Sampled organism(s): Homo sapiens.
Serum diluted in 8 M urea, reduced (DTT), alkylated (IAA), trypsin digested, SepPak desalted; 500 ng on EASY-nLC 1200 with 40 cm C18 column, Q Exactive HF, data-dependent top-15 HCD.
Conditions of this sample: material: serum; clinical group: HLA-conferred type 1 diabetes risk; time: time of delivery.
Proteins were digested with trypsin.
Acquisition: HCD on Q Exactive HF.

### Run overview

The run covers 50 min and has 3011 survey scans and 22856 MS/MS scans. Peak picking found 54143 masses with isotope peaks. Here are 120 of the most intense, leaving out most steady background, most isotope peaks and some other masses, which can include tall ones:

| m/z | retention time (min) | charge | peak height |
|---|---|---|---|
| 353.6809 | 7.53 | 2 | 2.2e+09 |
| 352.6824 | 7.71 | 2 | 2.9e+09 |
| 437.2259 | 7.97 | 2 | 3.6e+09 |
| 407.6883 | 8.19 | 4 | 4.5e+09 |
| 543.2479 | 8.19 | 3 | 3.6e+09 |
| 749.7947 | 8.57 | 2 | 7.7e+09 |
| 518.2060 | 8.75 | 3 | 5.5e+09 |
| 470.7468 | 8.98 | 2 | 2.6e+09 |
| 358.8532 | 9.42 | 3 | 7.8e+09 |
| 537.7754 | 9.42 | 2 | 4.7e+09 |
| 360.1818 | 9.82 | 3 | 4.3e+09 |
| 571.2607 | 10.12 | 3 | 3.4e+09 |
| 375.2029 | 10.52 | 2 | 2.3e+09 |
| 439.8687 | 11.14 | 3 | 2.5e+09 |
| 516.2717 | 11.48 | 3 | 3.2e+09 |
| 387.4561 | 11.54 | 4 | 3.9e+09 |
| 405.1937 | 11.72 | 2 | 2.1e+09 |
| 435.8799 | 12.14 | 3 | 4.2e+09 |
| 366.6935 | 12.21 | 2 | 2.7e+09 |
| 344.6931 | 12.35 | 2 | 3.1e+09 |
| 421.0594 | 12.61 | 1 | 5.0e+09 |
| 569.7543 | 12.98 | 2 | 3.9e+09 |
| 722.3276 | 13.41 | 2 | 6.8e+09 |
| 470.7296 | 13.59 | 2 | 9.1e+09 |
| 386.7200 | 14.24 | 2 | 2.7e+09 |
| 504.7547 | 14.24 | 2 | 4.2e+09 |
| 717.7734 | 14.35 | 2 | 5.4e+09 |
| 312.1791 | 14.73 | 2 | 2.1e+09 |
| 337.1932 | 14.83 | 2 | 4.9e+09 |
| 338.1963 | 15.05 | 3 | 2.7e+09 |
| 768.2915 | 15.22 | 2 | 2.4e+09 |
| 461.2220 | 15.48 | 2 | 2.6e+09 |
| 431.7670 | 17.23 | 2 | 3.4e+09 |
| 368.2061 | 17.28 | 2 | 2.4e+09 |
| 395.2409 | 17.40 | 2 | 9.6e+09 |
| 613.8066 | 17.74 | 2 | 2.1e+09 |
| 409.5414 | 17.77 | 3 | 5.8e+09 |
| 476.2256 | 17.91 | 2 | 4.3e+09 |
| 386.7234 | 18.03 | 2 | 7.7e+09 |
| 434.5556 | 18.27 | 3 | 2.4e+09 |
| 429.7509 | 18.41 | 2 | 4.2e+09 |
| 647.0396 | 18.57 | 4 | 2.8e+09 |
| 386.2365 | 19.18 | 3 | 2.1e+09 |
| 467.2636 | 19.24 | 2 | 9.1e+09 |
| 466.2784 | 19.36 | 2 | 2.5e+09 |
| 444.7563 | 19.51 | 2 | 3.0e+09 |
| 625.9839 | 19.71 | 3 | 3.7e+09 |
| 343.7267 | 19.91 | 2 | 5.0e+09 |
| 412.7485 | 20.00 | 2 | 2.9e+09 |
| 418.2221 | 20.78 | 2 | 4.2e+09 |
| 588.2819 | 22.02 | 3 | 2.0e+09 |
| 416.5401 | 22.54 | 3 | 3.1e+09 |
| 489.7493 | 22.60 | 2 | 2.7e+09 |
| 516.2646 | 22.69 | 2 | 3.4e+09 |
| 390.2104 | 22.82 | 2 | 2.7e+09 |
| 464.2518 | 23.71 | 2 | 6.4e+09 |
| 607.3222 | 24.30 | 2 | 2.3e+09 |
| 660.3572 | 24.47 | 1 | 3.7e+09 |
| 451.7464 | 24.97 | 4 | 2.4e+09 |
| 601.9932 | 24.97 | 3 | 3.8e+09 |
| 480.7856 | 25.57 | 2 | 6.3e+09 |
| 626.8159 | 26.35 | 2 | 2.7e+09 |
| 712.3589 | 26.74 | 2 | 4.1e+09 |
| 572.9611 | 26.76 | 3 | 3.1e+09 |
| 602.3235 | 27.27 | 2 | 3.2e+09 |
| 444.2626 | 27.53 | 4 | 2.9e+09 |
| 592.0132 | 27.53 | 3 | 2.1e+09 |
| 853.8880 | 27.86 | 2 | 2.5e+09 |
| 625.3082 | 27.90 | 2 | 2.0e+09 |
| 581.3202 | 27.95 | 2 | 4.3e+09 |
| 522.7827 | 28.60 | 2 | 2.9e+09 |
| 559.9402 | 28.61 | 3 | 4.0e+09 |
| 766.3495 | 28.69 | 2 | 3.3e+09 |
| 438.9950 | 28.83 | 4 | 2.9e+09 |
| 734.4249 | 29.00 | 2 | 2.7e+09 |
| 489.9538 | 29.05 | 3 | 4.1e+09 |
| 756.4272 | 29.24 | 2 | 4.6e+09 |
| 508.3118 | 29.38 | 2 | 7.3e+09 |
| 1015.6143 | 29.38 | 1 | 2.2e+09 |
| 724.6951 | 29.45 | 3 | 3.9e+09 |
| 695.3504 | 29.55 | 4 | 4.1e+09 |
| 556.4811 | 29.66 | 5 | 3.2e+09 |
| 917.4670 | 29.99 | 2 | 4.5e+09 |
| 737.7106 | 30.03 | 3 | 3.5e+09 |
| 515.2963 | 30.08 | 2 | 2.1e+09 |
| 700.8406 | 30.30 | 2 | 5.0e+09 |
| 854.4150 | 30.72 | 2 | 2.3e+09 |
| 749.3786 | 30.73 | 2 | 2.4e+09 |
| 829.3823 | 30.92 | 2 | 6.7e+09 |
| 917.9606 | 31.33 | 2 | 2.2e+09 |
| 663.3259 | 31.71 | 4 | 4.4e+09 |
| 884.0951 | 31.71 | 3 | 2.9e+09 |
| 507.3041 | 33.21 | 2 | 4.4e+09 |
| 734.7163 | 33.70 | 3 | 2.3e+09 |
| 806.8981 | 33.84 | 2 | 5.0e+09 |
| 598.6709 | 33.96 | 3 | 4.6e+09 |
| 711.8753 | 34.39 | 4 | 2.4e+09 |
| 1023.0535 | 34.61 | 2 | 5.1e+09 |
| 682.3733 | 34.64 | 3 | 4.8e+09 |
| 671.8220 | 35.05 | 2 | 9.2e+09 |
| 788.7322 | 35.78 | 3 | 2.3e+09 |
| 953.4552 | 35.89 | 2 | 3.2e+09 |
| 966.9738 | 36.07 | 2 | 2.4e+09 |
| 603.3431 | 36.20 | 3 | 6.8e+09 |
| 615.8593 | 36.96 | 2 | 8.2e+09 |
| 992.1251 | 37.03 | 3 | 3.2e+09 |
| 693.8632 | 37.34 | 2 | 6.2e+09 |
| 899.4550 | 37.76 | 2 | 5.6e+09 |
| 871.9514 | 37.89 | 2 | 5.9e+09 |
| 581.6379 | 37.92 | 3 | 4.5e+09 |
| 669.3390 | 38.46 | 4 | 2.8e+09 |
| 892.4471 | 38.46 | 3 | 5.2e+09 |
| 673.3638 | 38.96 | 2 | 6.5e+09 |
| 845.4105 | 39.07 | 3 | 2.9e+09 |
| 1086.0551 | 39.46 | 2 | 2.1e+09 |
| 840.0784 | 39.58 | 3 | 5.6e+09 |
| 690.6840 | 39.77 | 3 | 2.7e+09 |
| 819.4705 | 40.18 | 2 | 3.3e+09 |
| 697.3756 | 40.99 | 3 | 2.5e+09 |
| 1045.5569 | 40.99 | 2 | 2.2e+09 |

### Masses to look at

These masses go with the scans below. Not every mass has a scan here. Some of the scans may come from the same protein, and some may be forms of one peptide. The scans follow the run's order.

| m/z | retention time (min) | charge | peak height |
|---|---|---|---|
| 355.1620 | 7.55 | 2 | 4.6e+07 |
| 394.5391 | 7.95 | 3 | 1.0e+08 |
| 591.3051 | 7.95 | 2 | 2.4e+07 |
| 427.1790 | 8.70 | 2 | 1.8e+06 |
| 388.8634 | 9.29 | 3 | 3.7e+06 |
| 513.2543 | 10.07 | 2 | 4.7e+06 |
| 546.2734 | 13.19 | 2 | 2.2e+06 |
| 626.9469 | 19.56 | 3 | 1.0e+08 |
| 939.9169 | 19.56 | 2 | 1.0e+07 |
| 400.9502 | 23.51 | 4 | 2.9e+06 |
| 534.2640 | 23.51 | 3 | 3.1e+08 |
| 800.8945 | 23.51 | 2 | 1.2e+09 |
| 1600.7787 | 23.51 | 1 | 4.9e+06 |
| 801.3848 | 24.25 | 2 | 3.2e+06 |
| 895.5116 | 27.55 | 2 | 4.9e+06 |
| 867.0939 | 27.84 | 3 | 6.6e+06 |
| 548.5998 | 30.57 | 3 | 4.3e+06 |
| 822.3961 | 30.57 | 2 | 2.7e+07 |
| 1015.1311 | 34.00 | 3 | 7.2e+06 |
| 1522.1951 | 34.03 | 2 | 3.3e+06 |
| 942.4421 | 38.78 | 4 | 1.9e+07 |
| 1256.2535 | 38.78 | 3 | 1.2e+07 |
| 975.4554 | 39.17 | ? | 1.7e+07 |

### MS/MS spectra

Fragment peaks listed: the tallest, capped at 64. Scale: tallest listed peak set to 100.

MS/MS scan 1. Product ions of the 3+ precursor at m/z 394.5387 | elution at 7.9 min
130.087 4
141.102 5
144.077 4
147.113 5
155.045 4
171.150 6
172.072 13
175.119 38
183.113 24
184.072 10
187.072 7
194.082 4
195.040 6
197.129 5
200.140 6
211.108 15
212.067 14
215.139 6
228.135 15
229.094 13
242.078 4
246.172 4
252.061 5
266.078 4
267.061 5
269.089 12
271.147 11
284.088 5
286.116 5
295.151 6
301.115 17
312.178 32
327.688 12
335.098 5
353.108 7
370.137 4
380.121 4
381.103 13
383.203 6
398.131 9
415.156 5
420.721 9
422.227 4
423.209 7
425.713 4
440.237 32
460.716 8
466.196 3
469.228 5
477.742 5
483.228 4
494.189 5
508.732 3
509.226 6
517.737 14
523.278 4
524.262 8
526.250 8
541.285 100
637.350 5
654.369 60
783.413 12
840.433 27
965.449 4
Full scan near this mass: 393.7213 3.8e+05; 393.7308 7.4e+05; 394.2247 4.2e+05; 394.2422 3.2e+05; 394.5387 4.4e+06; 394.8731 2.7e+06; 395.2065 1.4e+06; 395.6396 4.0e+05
Annotation:
175.119 → y1 +R
312.178 → y2 +H
440.237 → y3 +Q
541.285 → y4 +T
271.147 → y4++
654.369 → y5 +I
327.688 → y5++
783.413 → y6 +E
840.433 → y7 +G
420.721 → y7++
477.742 → y8++ +N
228.135 → b2 +LN
295.151 → y2-NH3
422.227 → y3-H2O
423.209 → y3-NH3
523.278 → y4-H2O
524.262 → y4-NH3
383.203 → y6-H2O++
469.228 → y8-NH3++
526.250 → y9-NH3++
211.108 → b2-NH3
200.140 → a2
144.077 → internal NG-CO
172.072 → internal NG
187.072 → internal GE
197.129 → internal IT-H2O
215.139 → internal IT
229.094 → internal NN
286.116 → internal NNG
301.115 → internal NGE
415.156 → internal NNGE
Assignment: LNNGEITQHR (0.99)

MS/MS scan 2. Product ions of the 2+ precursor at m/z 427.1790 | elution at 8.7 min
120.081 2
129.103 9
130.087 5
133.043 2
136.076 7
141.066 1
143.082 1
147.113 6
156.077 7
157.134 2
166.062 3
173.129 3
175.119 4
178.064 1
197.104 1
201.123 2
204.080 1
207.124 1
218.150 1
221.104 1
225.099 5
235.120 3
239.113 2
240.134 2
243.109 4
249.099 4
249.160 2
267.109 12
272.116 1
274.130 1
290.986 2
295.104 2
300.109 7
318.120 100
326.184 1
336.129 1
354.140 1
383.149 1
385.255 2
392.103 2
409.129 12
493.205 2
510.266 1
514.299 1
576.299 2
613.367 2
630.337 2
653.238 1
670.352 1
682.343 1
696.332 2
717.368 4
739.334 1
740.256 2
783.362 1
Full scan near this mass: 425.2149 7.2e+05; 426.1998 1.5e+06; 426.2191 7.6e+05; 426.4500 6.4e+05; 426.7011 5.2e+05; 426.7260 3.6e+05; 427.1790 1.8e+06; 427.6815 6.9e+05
Annotation:
156.077 → y1 +H
243.109 → y2 +S
493.205 → y4 +SY
653.238 → y5 +C[Carbamidomethyl]
201.123 → b2 +LS
225.099 → y2-H2O
318.120 → y5-H2O++
173.129 → a2
133.043 → Imm-C(cam)
136.076 → Imm-Y
Assignment: LSC[Carbamidomethyl]SYSH (0.95)

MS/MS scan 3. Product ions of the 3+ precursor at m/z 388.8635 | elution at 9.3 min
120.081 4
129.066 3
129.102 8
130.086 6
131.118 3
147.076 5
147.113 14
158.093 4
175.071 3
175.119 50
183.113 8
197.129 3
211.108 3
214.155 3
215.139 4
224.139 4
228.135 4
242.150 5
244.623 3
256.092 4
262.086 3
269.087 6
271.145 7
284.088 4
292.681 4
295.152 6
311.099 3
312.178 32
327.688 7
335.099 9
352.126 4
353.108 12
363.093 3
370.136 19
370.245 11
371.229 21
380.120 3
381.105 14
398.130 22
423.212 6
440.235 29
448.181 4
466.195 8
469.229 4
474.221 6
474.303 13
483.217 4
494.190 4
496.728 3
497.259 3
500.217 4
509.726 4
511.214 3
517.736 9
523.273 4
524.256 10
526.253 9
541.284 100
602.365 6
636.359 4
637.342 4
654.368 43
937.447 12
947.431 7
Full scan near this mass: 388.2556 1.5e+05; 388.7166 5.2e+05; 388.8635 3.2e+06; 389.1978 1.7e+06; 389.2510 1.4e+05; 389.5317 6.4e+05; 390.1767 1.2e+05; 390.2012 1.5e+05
Compared with scan 1, this peptide measures about 17.03 Da lighter. The peaks in common include scan 1's b2, y1, y2, y3, y4, y4++, y5 and y5++. Shifted by that mass, divided by the ion's charge: that scan's y8++ to 469.229.
Annotation:
175.119 → y1 +R
312.178 → y2 +H
440.235 → y3 +Q
541.284 → y4 +T
271.145 → y4++
654.368 → y5 +I
327.688 → y5++
937.447 → y8 +N[Ammonia-loss]GE
469.229 → y8++
526.253 → y9++ +N
228.135 → b2 +LN
511.214 → b5 +N[Ammonia-loss]GE
158.093 → y1-NH3
295.152 → y2-NH3
423.212 → y3-NH3
523.273 → y4-H2O
524.256 → y4-NH3
636.359 → y5-H2O
637.342 → y5-NH3
517.736 → y9-NH3++
211.108 → b2-NH3
494.190 → b5-NH3
483.217 → a5
197.129 → internal IT-H2O
215.139 → internal IT
269.087 → internal NN[Ammonia-loss]G
284.088 → internal N[Ammonia-loss]GE
398.130 → internal NN[Ammonia-loss]GE
Assignment: LNN[Ammonia-loss]GEITQHR (0.70); alternatively none of these (0.30)

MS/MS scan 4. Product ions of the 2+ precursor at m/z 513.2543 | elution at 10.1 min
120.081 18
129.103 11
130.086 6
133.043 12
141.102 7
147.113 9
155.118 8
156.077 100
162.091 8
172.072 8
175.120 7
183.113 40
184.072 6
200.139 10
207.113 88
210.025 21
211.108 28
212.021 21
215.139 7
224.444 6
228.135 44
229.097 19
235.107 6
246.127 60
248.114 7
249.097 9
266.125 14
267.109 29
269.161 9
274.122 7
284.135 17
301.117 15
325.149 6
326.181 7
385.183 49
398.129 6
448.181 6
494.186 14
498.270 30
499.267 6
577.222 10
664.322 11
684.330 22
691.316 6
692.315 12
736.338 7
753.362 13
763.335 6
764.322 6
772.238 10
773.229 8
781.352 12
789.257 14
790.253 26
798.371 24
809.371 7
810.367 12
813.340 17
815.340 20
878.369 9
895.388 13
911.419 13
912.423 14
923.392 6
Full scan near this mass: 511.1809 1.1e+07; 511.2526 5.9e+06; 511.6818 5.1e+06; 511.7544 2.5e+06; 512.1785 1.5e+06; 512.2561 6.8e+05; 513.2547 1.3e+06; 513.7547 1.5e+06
Relative to scan 1, the neutral mass is about 156.10 Da lighter. Recurring here: that scan's b2. Shifted by that mass: that scan's y2 to 156.077 (y1 here), y3 to 284.135 (y2 here), y4 to 385.183 (y3 here), y5 to 498.270 (y4 here), y7 to 684.330 (y6 here).
Annotation:
156.077 → y1 +H
284.135 → y2 +Q
385.183 → y3 +T
498.270 → y4 +I
684.330 → y6 +GE
798.371 → y7 +N
912.423 → y8 +N
228.135 → b2 +LN
266.125 → y2-H2O
267.109 → y2-NH3
781.352 → y7-NH3
895.388 → y8-NH3
211.108 → b2-NH3
325.149 → b3-NH3
200.139 → a2
301.117 → internal NGE
Assignment: LNNGEITQH (0.99)

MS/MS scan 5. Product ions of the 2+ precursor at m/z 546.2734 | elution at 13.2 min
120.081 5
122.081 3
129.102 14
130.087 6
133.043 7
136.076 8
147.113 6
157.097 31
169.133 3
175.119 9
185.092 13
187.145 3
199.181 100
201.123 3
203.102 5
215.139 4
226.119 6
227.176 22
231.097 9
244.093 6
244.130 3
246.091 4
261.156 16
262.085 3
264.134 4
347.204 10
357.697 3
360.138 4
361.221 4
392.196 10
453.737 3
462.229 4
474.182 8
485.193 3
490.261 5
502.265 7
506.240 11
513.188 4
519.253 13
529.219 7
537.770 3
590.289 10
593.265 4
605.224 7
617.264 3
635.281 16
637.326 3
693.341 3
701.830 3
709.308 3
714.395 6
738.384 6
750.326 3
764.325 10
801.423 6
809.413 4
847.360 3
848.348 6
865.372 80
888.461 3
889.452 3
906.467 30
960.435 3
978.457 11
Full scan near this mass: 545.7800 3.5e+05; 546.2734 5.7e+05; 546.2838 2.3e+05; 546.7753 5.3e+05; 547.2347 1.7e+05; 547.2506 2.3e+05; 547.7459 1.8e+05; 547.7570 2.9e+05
Annotation:
147.113 → y1 +K
261.156 → y2 +N
392.196 → y3 +M
506.240 → y4 +N
635.281 → y5 +E
764.325 → y6 +E
865.372 → y7 +T
978.457 → y8 +I
227.176 → b2 +II
129.102 → y1-H2O
130.087 → y1-NH3
244.130 → y2-NH3
847.360 → y7-H2O
848.348 → y7-NH3
199.181 → a2
187.145 → internal IT-CO
203.102 → internal TE-CO
215.139 → internal IT
231.097 → internal TE
244.093 → internal EN
246.091 → internal NM
360.138 → internal TEE
474.182 → internal TEEN
Assignment: IITEENMNK (0.99)

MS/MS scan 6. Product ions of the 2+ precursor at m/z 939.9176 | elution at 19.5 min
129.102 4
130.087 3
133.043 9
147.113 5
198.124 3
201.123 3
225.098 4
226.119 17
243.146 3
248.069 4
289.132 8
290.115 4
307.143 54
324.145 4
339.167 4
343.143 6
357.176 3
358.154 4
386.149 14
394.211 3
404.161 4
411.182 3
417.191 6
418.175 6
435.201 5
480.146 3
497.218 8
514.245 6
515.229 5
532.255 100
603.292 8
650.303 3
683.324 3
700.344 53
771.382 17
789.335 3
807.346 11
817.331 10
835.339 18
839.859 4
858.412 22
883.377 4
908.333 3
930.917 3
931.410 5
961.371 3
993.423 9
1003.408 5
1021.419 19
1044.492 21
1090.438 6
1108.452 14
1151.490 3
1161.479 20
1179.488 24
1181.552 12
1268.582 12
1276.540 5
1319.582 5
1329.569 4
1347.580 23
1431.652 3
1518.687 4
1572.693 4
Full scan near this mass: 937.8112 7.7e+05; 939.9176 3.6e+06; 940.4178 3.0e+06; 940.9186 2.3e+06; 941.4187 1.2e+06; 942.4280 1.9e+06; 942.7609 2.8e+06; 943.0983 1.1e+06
Compared with scan 2, this peptide measures about 1025.48 Da heavier. Shared peaks include scan 2's b2. Moved by the same mass: scan 2's y1 to 1181.552 (y10 here), y2 to 1268.582 (y11 here), y4 to 1518.687 (y13 here).
Annotation:
147.113 → y1 +K
307.143 → y2 +C[Carbamidomethyl]
435.201 → y3 +Q
532.255 → y4 +P
603.292 → y5 +A
700.344 → y6 +P
771.382 → y7 +A
858.412 → y8 +S
1044.492 → y9 +W
1181.552 → y10 +H
1268.582 → y11 +S
1431.652 → y12 +Y
1518.687 → y13 +S
839.859 → y14++ +C[Carbamidomethyl]
883.377 → y15++ +S
201.123 → b2 +LS
835.339 → b7
1021.419 → b8 +W
1108.452 → b9 +S
1179.488 → b10 +A
1276.540 → b11 +P
1347.580 → b12 +A
1572.693 → b14 +PQ
129.102 → y1-H2O
130.087 → y1-NH3
289.132 → y2-H2O
290.115 → y2-NH3
417.191 → y3-H2O
418.175 → y3-NH3
514.245 → y4-H2O
515.229 → y4-NH3
683.324 → y6-NH3
343.143 → b3-H2O
817.331 → b7-H2O
1003.408 → b8-H2O
1090.438 → b9-H2O
1161.479 → b10-H2O
1329.569 → b12-H2O
807.346 → a7
993.423 → a8
1151.490 → a10
1319.582 → a12
930.917 → prec-H2O++
931.410 → prec-NH3++
198.124 → internal PQ-CO
225.098 → internal SH
226.119 → internal PQ
248.069 → internal SC[Carbamidomethyl]
324.145 → internal HW
386.149 → internal PQC[Carbamidomethyl]
394.211 → internal PAPQ
133.043 → Imm-C(cam)
Assignment: LSC[Carbamidomethyl]SYSHWSAPAPQC[Carbamidomethyl]K (0.99)

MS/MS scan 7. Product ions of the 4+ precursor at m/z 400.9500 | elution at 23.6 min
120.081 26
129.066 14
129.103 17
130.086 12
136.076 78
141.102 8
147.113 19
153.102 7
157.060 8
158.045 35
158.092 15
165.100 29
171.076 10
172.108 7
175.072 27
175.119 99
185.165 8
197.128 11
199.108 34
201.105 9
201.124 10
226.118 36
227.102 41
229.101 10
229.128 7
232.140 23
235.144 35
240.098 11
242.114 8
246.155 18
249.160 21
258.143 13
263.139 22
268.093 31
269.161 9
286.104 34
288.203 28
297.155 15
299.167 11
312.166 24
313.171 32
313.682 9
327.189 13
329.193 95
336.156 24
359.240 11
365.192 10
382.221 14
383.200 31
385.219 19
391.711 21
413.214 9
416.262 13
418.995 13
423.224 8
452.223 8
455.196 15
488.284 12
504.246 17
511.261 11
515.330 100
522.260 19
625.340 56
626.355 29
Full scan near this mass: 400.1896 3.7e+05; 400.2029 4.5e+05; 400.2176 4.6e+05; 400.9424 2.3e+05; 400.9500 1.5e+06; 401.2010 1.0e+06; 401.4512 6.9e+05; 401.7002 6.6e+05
Annotation:
175.119 → y1 +R
232.140 → y2 +G
329.193 → y3 +P
165.100 → y3++
625.340 → y6 +PQA
313.171 → y6++
263.139 → b2 +YV
522.260 → b5 +TSA
158.092 → y1-NH3
312.166 → y3-NH3
382.221 → y4-H2O
383.200 → y4-NH3
511.261 → y5-NH3
504.246 → b5-H2O
235.144 → a2
226.118 → internal APG
297.155 → internal PQA
455.196 → internal PMPE
136.076 → Imm-Y
Assignment: YVTSAPMPEPQAPGR (0.90)

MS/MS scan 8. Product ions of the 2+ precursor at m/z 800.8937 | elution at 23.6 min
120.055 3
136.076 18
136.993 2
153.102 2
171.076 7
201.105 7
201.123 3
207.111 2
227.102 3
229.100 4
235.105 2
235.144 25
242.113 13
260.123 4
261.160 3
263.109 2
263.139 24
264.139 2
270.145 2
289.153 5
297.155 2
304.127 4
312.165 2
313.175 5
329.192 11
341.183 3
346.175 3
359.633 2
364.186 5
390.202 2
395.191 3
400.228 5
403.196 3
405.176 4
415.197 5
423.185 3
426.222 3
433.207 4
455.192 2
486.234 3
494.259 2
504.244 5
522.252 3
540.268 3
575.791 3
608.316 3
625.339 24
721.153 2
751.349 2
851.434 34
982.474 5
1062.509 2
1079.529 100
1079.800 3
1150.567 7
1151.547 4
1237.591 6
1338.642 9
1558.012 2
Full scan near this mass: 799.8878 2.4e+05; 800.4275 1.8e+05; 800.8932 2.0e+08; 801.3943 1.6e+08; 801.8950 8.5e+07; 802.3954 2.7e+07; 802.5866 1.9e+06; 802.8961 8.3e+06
The same neutral mass as scan 7, at another charge and at about the same time. The peaks in common include scan 7's b2, b5, y3 and y6.
Annotation:
329.192 → y3 +PGR
400.228 → y4 +A
625.339 → y6 +PQ
851.434 → y8 +PE
426.222 → y8++
982.474 → y9 +M
1079.529 → y10 +P
540.268 → y10++
1150.567 → y11 +A
575.791 → y11++
1237.591 → y12 +S
1338.642 → y13 +T
263.139 → b2 +YV
364.186 → b3 +T
522.252 → b5 +SA
312.165 → y3-NH3
608.316 → y6-NH3
1062.509 → y10-NH3
346.175 → b3-H2O
433.207 → b4-H2O
504.244 → b5-H2O
235.144 → a2
494.259 → a5
201.105 → internal PM-CO
201.123 → internal VT
227.102 → internal PE
229.100 → internal PM
242.113 → internal TSA-H2O
260.123 → internal TSA
297.155 → internal PQA
455.192 → internal PMPE
136.076 → Imm-Y
Assignment: YVTSAPMPEPQAPGR (0.99)

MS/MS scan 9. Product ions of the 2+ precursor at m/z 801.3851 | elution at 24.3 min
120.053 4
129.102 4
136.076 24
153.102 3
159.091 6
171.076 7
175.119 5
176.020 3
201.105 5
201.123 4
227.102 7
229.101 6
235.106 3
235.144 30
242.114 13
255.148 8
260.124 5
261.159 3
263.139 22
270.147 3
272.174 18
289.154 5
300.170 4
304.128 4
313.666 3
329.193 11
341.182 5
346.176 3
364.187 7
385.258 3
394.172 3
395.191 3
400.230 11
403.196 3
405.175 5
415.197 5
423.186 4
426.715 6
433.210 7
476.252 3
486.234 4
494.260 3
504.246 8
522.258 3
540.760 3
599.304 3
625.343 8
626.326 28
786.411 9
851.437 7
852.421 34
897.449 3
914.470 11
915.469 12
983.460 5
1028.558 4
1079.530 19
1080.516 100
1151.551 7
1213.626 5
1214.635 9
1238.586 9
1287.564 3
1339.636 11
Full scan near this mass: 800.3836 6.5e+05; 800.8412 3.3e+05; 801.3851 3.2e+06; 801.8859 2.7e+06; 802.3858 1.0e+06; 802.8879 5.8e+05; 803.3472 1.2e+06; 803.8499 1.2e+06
Relative to scan 8, this peptide measures about 0.98 Da heavier. The peaks in common include that scan's b2, b3, b5, y3 and y4. Moved by the same mass, divided by the ion's charge: that scan's y6 to 626.326, y8 to 852.421, y8++ to 426.715, y9 to 983.460, y10 to 1080.516.
Annotation:
175.119 → y1 +R
329.193 → y3 +PG
400.230 → y4 +A
626.326 → y6 +PQ[Deamidated]
852.421 → y8 +PE
426.715 → y8++
983.460 → y9 +M
1080.516 → y10 +P
540.760 → y10++
1151.551 → y11 +A
1238.586 → y12 +S
1339.636 → y13 +T
263.139 → b2 +YV
364.187 → b3 +T
522.258 → b5 +SA
346.176 → b3-H2O
433.210 → b4-H2O
504.246 → b5-H2O
235.144 → a2
494.260 → a5
201.105 → internal PM-CO
201.123 → internal VT
227.102 → internal PE
229.101 → internal PM
242.114 → internal TSA-H2O
260.124 → internal TSA
395.191 → internal PQ[Deamidated]AP
136.076 → Imm-Y
Assignment: YVTSAPMPEPQ[Deamidated]APGR (0.95)

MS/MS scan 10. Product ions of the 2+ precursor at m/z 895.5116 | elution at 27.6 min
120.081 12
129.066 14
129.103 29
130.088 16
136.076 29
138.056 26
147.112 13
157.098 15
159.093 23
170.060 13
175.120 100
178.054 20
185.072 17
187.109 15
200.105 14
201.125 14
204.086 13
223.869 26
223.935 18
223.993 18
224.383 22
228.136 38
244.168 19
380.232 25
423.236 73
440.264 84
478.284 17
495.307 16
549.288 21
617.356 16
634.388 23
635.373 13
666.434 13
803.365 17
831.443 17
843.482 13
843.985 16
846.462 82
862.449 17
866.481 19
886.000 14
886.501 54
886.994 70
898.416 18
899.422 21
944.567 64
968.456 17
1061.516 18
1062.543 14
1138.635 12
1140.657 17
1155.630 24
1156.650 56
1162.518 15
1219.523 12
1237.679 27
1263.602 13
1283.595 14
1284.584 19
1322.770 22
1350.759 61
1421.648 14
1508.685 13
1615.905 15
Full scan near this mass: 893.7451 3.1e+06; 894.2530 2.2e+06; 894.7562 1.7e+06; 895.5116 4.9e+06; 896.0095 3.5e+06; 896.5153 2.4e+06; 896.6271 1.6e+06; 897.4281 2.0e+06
Annotation: none
Assignment: not identified

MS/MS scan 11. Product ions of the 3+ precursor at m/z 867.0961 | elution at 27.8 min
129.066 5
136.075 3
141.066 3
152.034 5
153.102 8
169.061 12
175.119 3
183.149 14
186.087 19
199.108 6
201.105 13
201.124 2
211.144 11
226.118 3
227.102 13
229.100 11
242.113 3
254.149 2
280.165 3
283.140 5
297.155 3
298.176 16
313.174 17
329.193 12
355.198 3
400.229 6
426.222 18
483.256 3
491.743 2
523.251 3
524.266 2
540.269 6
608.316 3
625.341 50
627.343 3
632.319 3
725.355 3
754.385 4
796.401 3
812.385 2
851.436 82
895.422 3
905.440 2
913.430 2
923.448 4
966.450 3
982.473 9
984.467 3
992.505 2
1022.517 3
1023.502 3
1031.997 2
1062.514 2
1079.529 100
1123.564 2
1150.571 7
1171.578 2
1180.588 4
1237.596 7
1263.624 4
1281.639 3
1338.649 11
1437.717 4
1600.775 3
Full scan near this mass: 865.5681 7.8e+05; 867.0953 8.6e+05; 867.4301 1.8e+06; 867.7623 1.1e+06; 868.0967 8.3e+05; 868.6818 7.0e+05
Relative to scan 8, this peptide measures about 998.49 Da heavier. Shared peaks include that scan's y8, y8++, y9, y10, y10++, y11, y12 and y13.
Annotation:
175.119 → y1 +R
329.193 → y3 +PG
400.229 → y4 +A
625.341 → y6 +PQ
313.174 → y6++
754.385 → y7 +E
851.436 → y8 +P
426.222 → y8++
982.473 → y9 +M
491.743 → y9++
1079.529 → y10 +P
540.269 → y10++
1150.571 → y11 +A
1237.596 → y12 +S
1338.649 → y13 +T
1437.717 → y14 +V
1600.775 → y15 +Y
186.087 → b2 +GQ
283.140 → b3 +P
483.256 → b5 +LS
725.355 → b12++
923.448 → b16++
608.316 → y6-NH3
169.061 → b2-NH3
183.149 → internal PL-CO
199.108 → internal PE-CO
201.105 → internal PM-CO
201.124 → internal LS
211.144 → internal PL
226.118 → internal QP
227.102 → internal PE
229.100 → internal PM
280.165 → internal PLS-H2O
297.155 → internal PQA
298.176 → internal PLS
523.251 → internal PEPQA
136.075 → Imm-Y
Assignment: GQPLSPEK[Hex]YVTSAPMPEPQAPGR (0.90)

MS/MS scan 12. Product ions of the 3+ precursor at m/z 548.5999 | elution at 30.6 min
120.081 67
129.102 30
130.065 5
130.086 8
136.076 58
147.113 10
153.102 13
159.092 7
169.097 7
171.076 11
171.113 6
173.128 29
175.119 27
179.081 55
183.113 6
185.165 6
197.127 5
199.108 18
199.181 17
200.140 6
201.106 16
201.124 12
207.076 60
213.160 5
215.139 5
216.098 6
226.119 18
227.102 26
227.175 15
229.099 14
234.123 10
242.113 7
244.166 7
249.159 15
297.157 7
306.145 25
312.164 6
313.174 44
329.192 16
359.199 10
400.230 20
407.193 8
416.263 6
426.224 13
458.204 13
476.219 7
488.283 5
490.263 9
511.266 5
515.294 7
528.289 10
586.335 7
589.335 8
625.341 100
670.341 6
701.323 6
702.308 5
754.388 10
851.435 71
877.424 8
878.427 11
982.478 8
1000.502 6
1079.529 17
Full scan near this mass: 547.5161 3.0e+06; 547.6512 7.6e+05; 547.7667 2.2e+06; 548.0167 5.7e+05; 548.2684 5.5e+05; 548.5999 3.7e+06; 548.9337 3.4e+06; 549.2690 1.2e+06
Against scan 8, this peptide measures about 43.01 Da heavier. The peaks in common include scan 8's y3, y4, y6, y8, y8++, y9 and y10. Moved by the same mass: scan 8's b2 to 306.145, b3 to 407.193.
Annotation:
175.119 → y1 +R
329.192 → y3 +PG
400.230 → y4 +A
528.289 → y5 +Q
625.341 → y6 +P
313.174 → y6++
754.388 → y7 +E
851.435 → y8 +P
426.224 → y8++
982.478 → y9 +M
1079.529 → y10 +P
207.076 → b1 +[Carbamyl]-Y
306.145 → b2 +V
407.193 → b3 +T
312.164 → y3-NH3
511.266 → y5-NH3
476.219 → b4-H2O
179.081 → a1
169.097 → internal AP
173.128 → internal VT-CO
183.113 → internal VT-H2O
199.108 → internal PE-CO
201.106 → internal PM-CO
201.124 → internal VT
226.119 → internal PQ
227.102 → internal PE
229.099 → internal PM
297.157 → internal PQA
136.076 → Imm-Y
Assignment: [Carbamyl]-YVTSAPMPEPQAPGR (0.90)

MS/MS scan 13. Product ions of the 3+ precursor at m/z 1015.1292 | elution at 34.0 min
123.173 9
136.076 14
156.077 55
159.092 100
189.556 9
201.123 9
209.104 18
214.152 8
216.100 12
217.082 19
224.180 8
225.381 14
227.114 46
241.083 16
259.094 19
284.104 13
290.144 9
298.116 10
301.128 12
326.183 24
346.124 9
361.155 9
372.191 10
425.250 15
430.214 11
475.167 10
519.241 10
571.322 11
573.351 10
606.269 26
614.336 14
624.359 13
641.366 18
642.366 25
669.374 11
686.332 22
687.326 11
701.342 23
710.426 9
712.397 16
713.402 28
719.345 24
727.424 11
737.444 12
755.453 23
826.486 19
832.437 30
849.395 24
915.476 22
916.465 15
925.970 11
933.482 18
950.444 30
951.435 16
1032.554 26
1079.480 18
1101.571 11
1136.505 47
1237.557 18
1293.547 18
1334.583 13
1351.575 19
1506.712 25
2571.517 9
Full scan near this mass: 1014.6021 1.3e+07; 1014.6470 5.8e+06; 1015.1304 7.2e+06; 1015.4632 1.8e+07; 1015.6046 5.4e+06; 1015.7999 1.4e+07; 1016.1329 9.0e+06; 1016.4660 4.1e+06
Annotation:
156.077 → y1 +H
227.114 → y2 +A
326.183 → y3 +V
425.250 → y4 +V
686.332 → y6 +TC[Carbamidomethyl]
849.395 → y7 +Y
950.444 → y8 +T
1079.480 → y9 +E
1136.505 → y10 +G
1237.557 → y11 +T
519.241 → b4
606.269 → b5 +S
719.345 → b6 +I
832.437 → b7 +L
933.482 → b8 +T
1032.554 → b9 +V
1506.712 → b13
209.104 → y2-H2O
1334.583 → y12-NH3
701.342 → b6-H2O
915.476 → b8-H2O
1101.571 → b10-H2O
201.123 → internal SI
216.100 → internal NT
217.082 → internal SE
241.083 → internal EE-H2O
259.094 → internal EE
301.128 → internal WN
346.124 → internal SEE
361.155 → internal TC[Carbamidomethyl]V
430.214 → internal C[Carbamidomethyl]VVA
475.167 → internal SEEE
136.076 → Imm-Y
159.092 → Imm-W
Assignment: YFAHSILTVSEEEWNTGETYTC[Carbamidomethyl]VVAH (0.99)

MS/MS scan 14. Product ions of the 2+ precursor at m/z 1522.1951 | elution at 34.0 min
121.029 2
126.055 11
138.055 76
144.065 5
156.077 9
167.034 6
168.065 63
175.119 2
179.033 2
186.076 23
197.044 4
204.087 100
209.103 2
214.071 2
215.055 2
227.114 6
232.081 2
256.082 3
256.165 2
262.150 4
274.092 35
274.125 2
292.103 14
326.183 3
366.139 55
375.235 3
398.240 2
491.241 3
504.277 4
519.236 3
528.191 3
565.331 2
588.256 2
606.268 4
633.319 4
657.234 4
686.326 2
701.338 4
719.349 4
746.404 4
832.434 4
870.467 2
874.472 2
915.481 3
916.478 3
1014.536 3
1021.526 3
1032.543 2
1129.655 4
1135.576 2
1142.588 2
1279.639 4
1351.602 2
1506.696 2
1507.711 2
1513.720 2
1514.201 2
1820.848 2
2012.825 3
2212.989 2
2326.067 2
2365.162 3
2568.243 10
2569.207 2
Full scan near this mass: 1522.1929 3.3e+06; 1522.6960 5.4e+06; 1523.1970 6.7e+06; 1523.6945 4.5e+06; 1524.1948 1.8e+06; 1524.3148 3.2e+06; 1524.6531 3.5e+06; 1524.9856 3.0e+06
The same neutral mass as scan 13, at another charge and at about the same time. The peaks in common include that scan's b6, b7, b9, b13, y1, y2, y3 and y6.
Annotation:
156.077 → y1 +H
227.114 → y2 +A
326.183 → y3 +V
686.326 → y6 +TC[Carbamidomethyl]V
1351.602 → y12
519.236 → b4
606.268 → b5 +S
719.349 → b6 +I
832.434 → b7 +L
1032.543 → b9 +TV
1506.696 → b13
209.103 → y2-H2O
588.256 → b5-H2O
701.338 → b6-H2O
915.481 → b8-H2O
1014.536 → b9-H2O
491.241 → a4
916.478 → b8-H2O isotope
1507.711 → b13 isotope
Assignment: YFAHSILTVSEEEWNTGETYTC[Carbamidomethyl]VVAH (0.90)

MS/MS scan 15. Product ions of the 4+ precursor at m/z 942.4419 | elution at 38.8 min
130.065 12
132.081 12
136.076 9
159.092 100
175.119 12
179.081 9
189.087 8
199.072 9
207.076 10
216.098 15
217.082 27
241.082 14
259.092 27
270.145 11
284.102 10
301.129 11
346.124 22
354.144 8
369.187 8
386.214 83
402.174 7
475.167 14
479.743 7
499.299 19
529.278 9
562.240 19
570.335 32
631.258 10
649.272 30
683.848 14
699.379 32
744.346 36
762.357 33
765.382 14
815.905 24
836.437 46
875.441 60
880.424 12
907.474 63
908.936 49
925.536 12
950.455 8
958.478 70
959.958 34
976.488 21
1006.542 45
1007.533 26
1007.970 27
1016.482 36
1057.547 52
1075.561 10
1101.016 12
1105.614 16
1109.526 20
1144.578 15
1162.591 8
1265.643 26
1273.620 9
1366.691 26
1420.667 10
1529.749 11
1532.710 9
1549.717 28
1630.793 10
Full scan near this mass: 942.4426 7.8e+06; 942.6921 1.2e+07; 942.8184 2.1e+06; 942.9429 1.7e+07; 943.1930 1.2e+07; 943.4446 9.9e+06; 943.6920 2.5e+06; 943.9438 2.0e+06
Annotation:
175.119 → y1 +R
386.214 → y3 +PN
499.299 → y4 +L
570.335 → y5 +A
699.379 → y6 +E
836.437 → y7 +H
907.474 → y8 +A
1006.542 → y9 +V
1105.614 → y10 +V
1265.643 → y11 +C[Carbamidomethyl]
1366.691 → y12 +T
683.848 → y12++
1529.749 → y13 +Y
765.382 → y13++
1630.793 → y14 +T
815.905 → y14++
880.424 → y15++ +E
908.936 → y16++ +G
1016.482 → y18++ +NT
1109.526 → y19++ +W
207.076 → b1 +[Carbamyl]-Y
354.144 → b2 +F
562.240 → b4 +AH
649.272 → b5 +S
762.357 → b6 +I
875.441 → b7 +L
976.488 → b8 +T
1075.561 → b9 +V
1162.591 → b10 +S
1420.667 → b12 +EE
1549.717 → b13 +E
369.187 → y3-NH3
950.455 → y17-H2O++
1007.970 → y18-NH3++
1101.016 → y19-NH3++
631.258 → b5-H2O
744.346 → b6-H2O
958.478 → b8-H2O
479.743 → b8-H2O++
1057.547 → b9-H2O
529.278 → b9-H2O++
1144.578 → b10-H2O
1273.620 → b11-H2O
179.081 → a1
189.087 → internal SE-CO
199.072 → internal SE-H2O
216.098 → internal NT
217.082 → internal SE
241.082 → internal EE-H2O
259.092 → internal EE
301.129 → internal WN
346.124 → internal SEE
402.174 → internal WNT
475.167 → internal SEEE
136.076 → Imm-Y
159.092 → Imm-W
Assignment: [Carbamyl]-YFAHSILTVSEEEWNTGETYTC[Carbamidomethyl]VVAHEALPNR (0.90)

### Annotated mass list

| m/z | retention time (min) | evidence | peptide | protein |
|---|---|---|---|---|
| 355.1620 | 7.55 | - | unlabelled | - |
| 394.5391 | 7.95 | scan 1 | LNNGEITQHR | C4BPA |
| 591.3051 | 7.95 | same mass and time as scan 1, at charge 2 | LNNGEITQHR | C4BPA |
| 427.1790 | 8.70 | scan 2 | LSC[Carbamidomethyl]SYSH | C4BPA |
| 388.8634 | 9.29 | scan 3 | LNN[Ammonia-loss]GEITQHR (uncertain) | C4BPA, if the peptide is right |
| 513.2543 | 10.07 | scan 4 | LNNGEITQH | C4BPA |
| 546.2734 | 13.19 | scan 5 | IITEENMNK | CFHR3 (or a close relative) |
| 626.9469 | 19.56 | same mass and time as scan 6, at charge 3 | LSC[Carbamidomethyl]SYSHWSAPAPQC[Carbamidomethyl]K | C4BPA |
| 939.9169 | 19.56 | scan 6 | LSC[Carbamidomethyl]SYSHWSAPAPQC[Carbamidomethyl]K | C4BPA |
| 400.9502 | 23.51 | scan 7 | YVTSAPMPEPQAPGR | IGHM (or a close relative) |
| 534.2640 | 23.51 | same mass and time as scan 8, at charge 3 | YVTSAPMPEPQAPGR | IGHM (or a close relative) |
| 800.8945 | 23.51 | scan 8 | YVTSAPMPEPQAPGR | IGHM (or a close relative) |
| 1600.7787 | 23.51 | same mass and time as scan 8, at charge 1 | YVTSAPMPEPQAPGR | IGHM (or a close relative) |
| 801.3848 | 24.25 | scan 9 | YVTSAPMPEPQ[Deamidated]APGR | IGHM (or a close relative) |
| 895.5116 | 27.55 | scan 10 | unlabelled | - |
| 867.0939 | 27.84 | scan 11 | GQPLSPEK[Hex]YVTSAPMPEPQAPGR | IGHM |
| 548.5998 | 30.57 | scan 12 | [Carbamyl]-YVTSAPMPEPQAPGR | IGHM (or a close relative) |
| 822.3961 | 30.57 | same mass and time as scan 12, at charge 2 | [Carbamyl]-YVTSAPMPEPQAPGR | IGHM (or a close relative) |
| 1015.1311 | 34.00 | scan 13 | YFAHSILTVSEEEWNTGETYTC[Carbamidomethyl]VVAH | IGHM |
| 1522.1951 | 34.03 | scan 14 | YFAHSILTVSEEEWNTGETYTC[Carbamidomethyl]VVAH | IGHM |
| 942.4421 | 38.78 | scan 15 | [Carbamyl]-YFAHSILTVSEEEWNTGETYTC[Carbamidomethyl]VVAHEALPNR | IGHM |
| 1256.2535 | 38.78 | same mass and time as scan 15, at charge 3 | [Carbamyl]-YFAHSILTVSEEEWNTGETYTC[Carbamidomethyl]VVAHEALPNR | IGHM |
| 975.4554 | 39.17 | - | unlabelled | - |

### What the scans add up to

- Scans 1, 2, 4 and 6: 4 peptides of C4b-binding protein alpha chain (C4BPA, P04003). These scans cover residues 370-379 and 466-481 of its 597 residues. Scan 3 may belong here too.
- Scans 7, 8, 9, 11, 12, 13, 14 and 15: 4 peptides of Immunoglobulin heavy constant mu (IGHM, P01871). These scans cover residues 369-423 of its 474 residues. 1 of the peptides could also come from a close relative.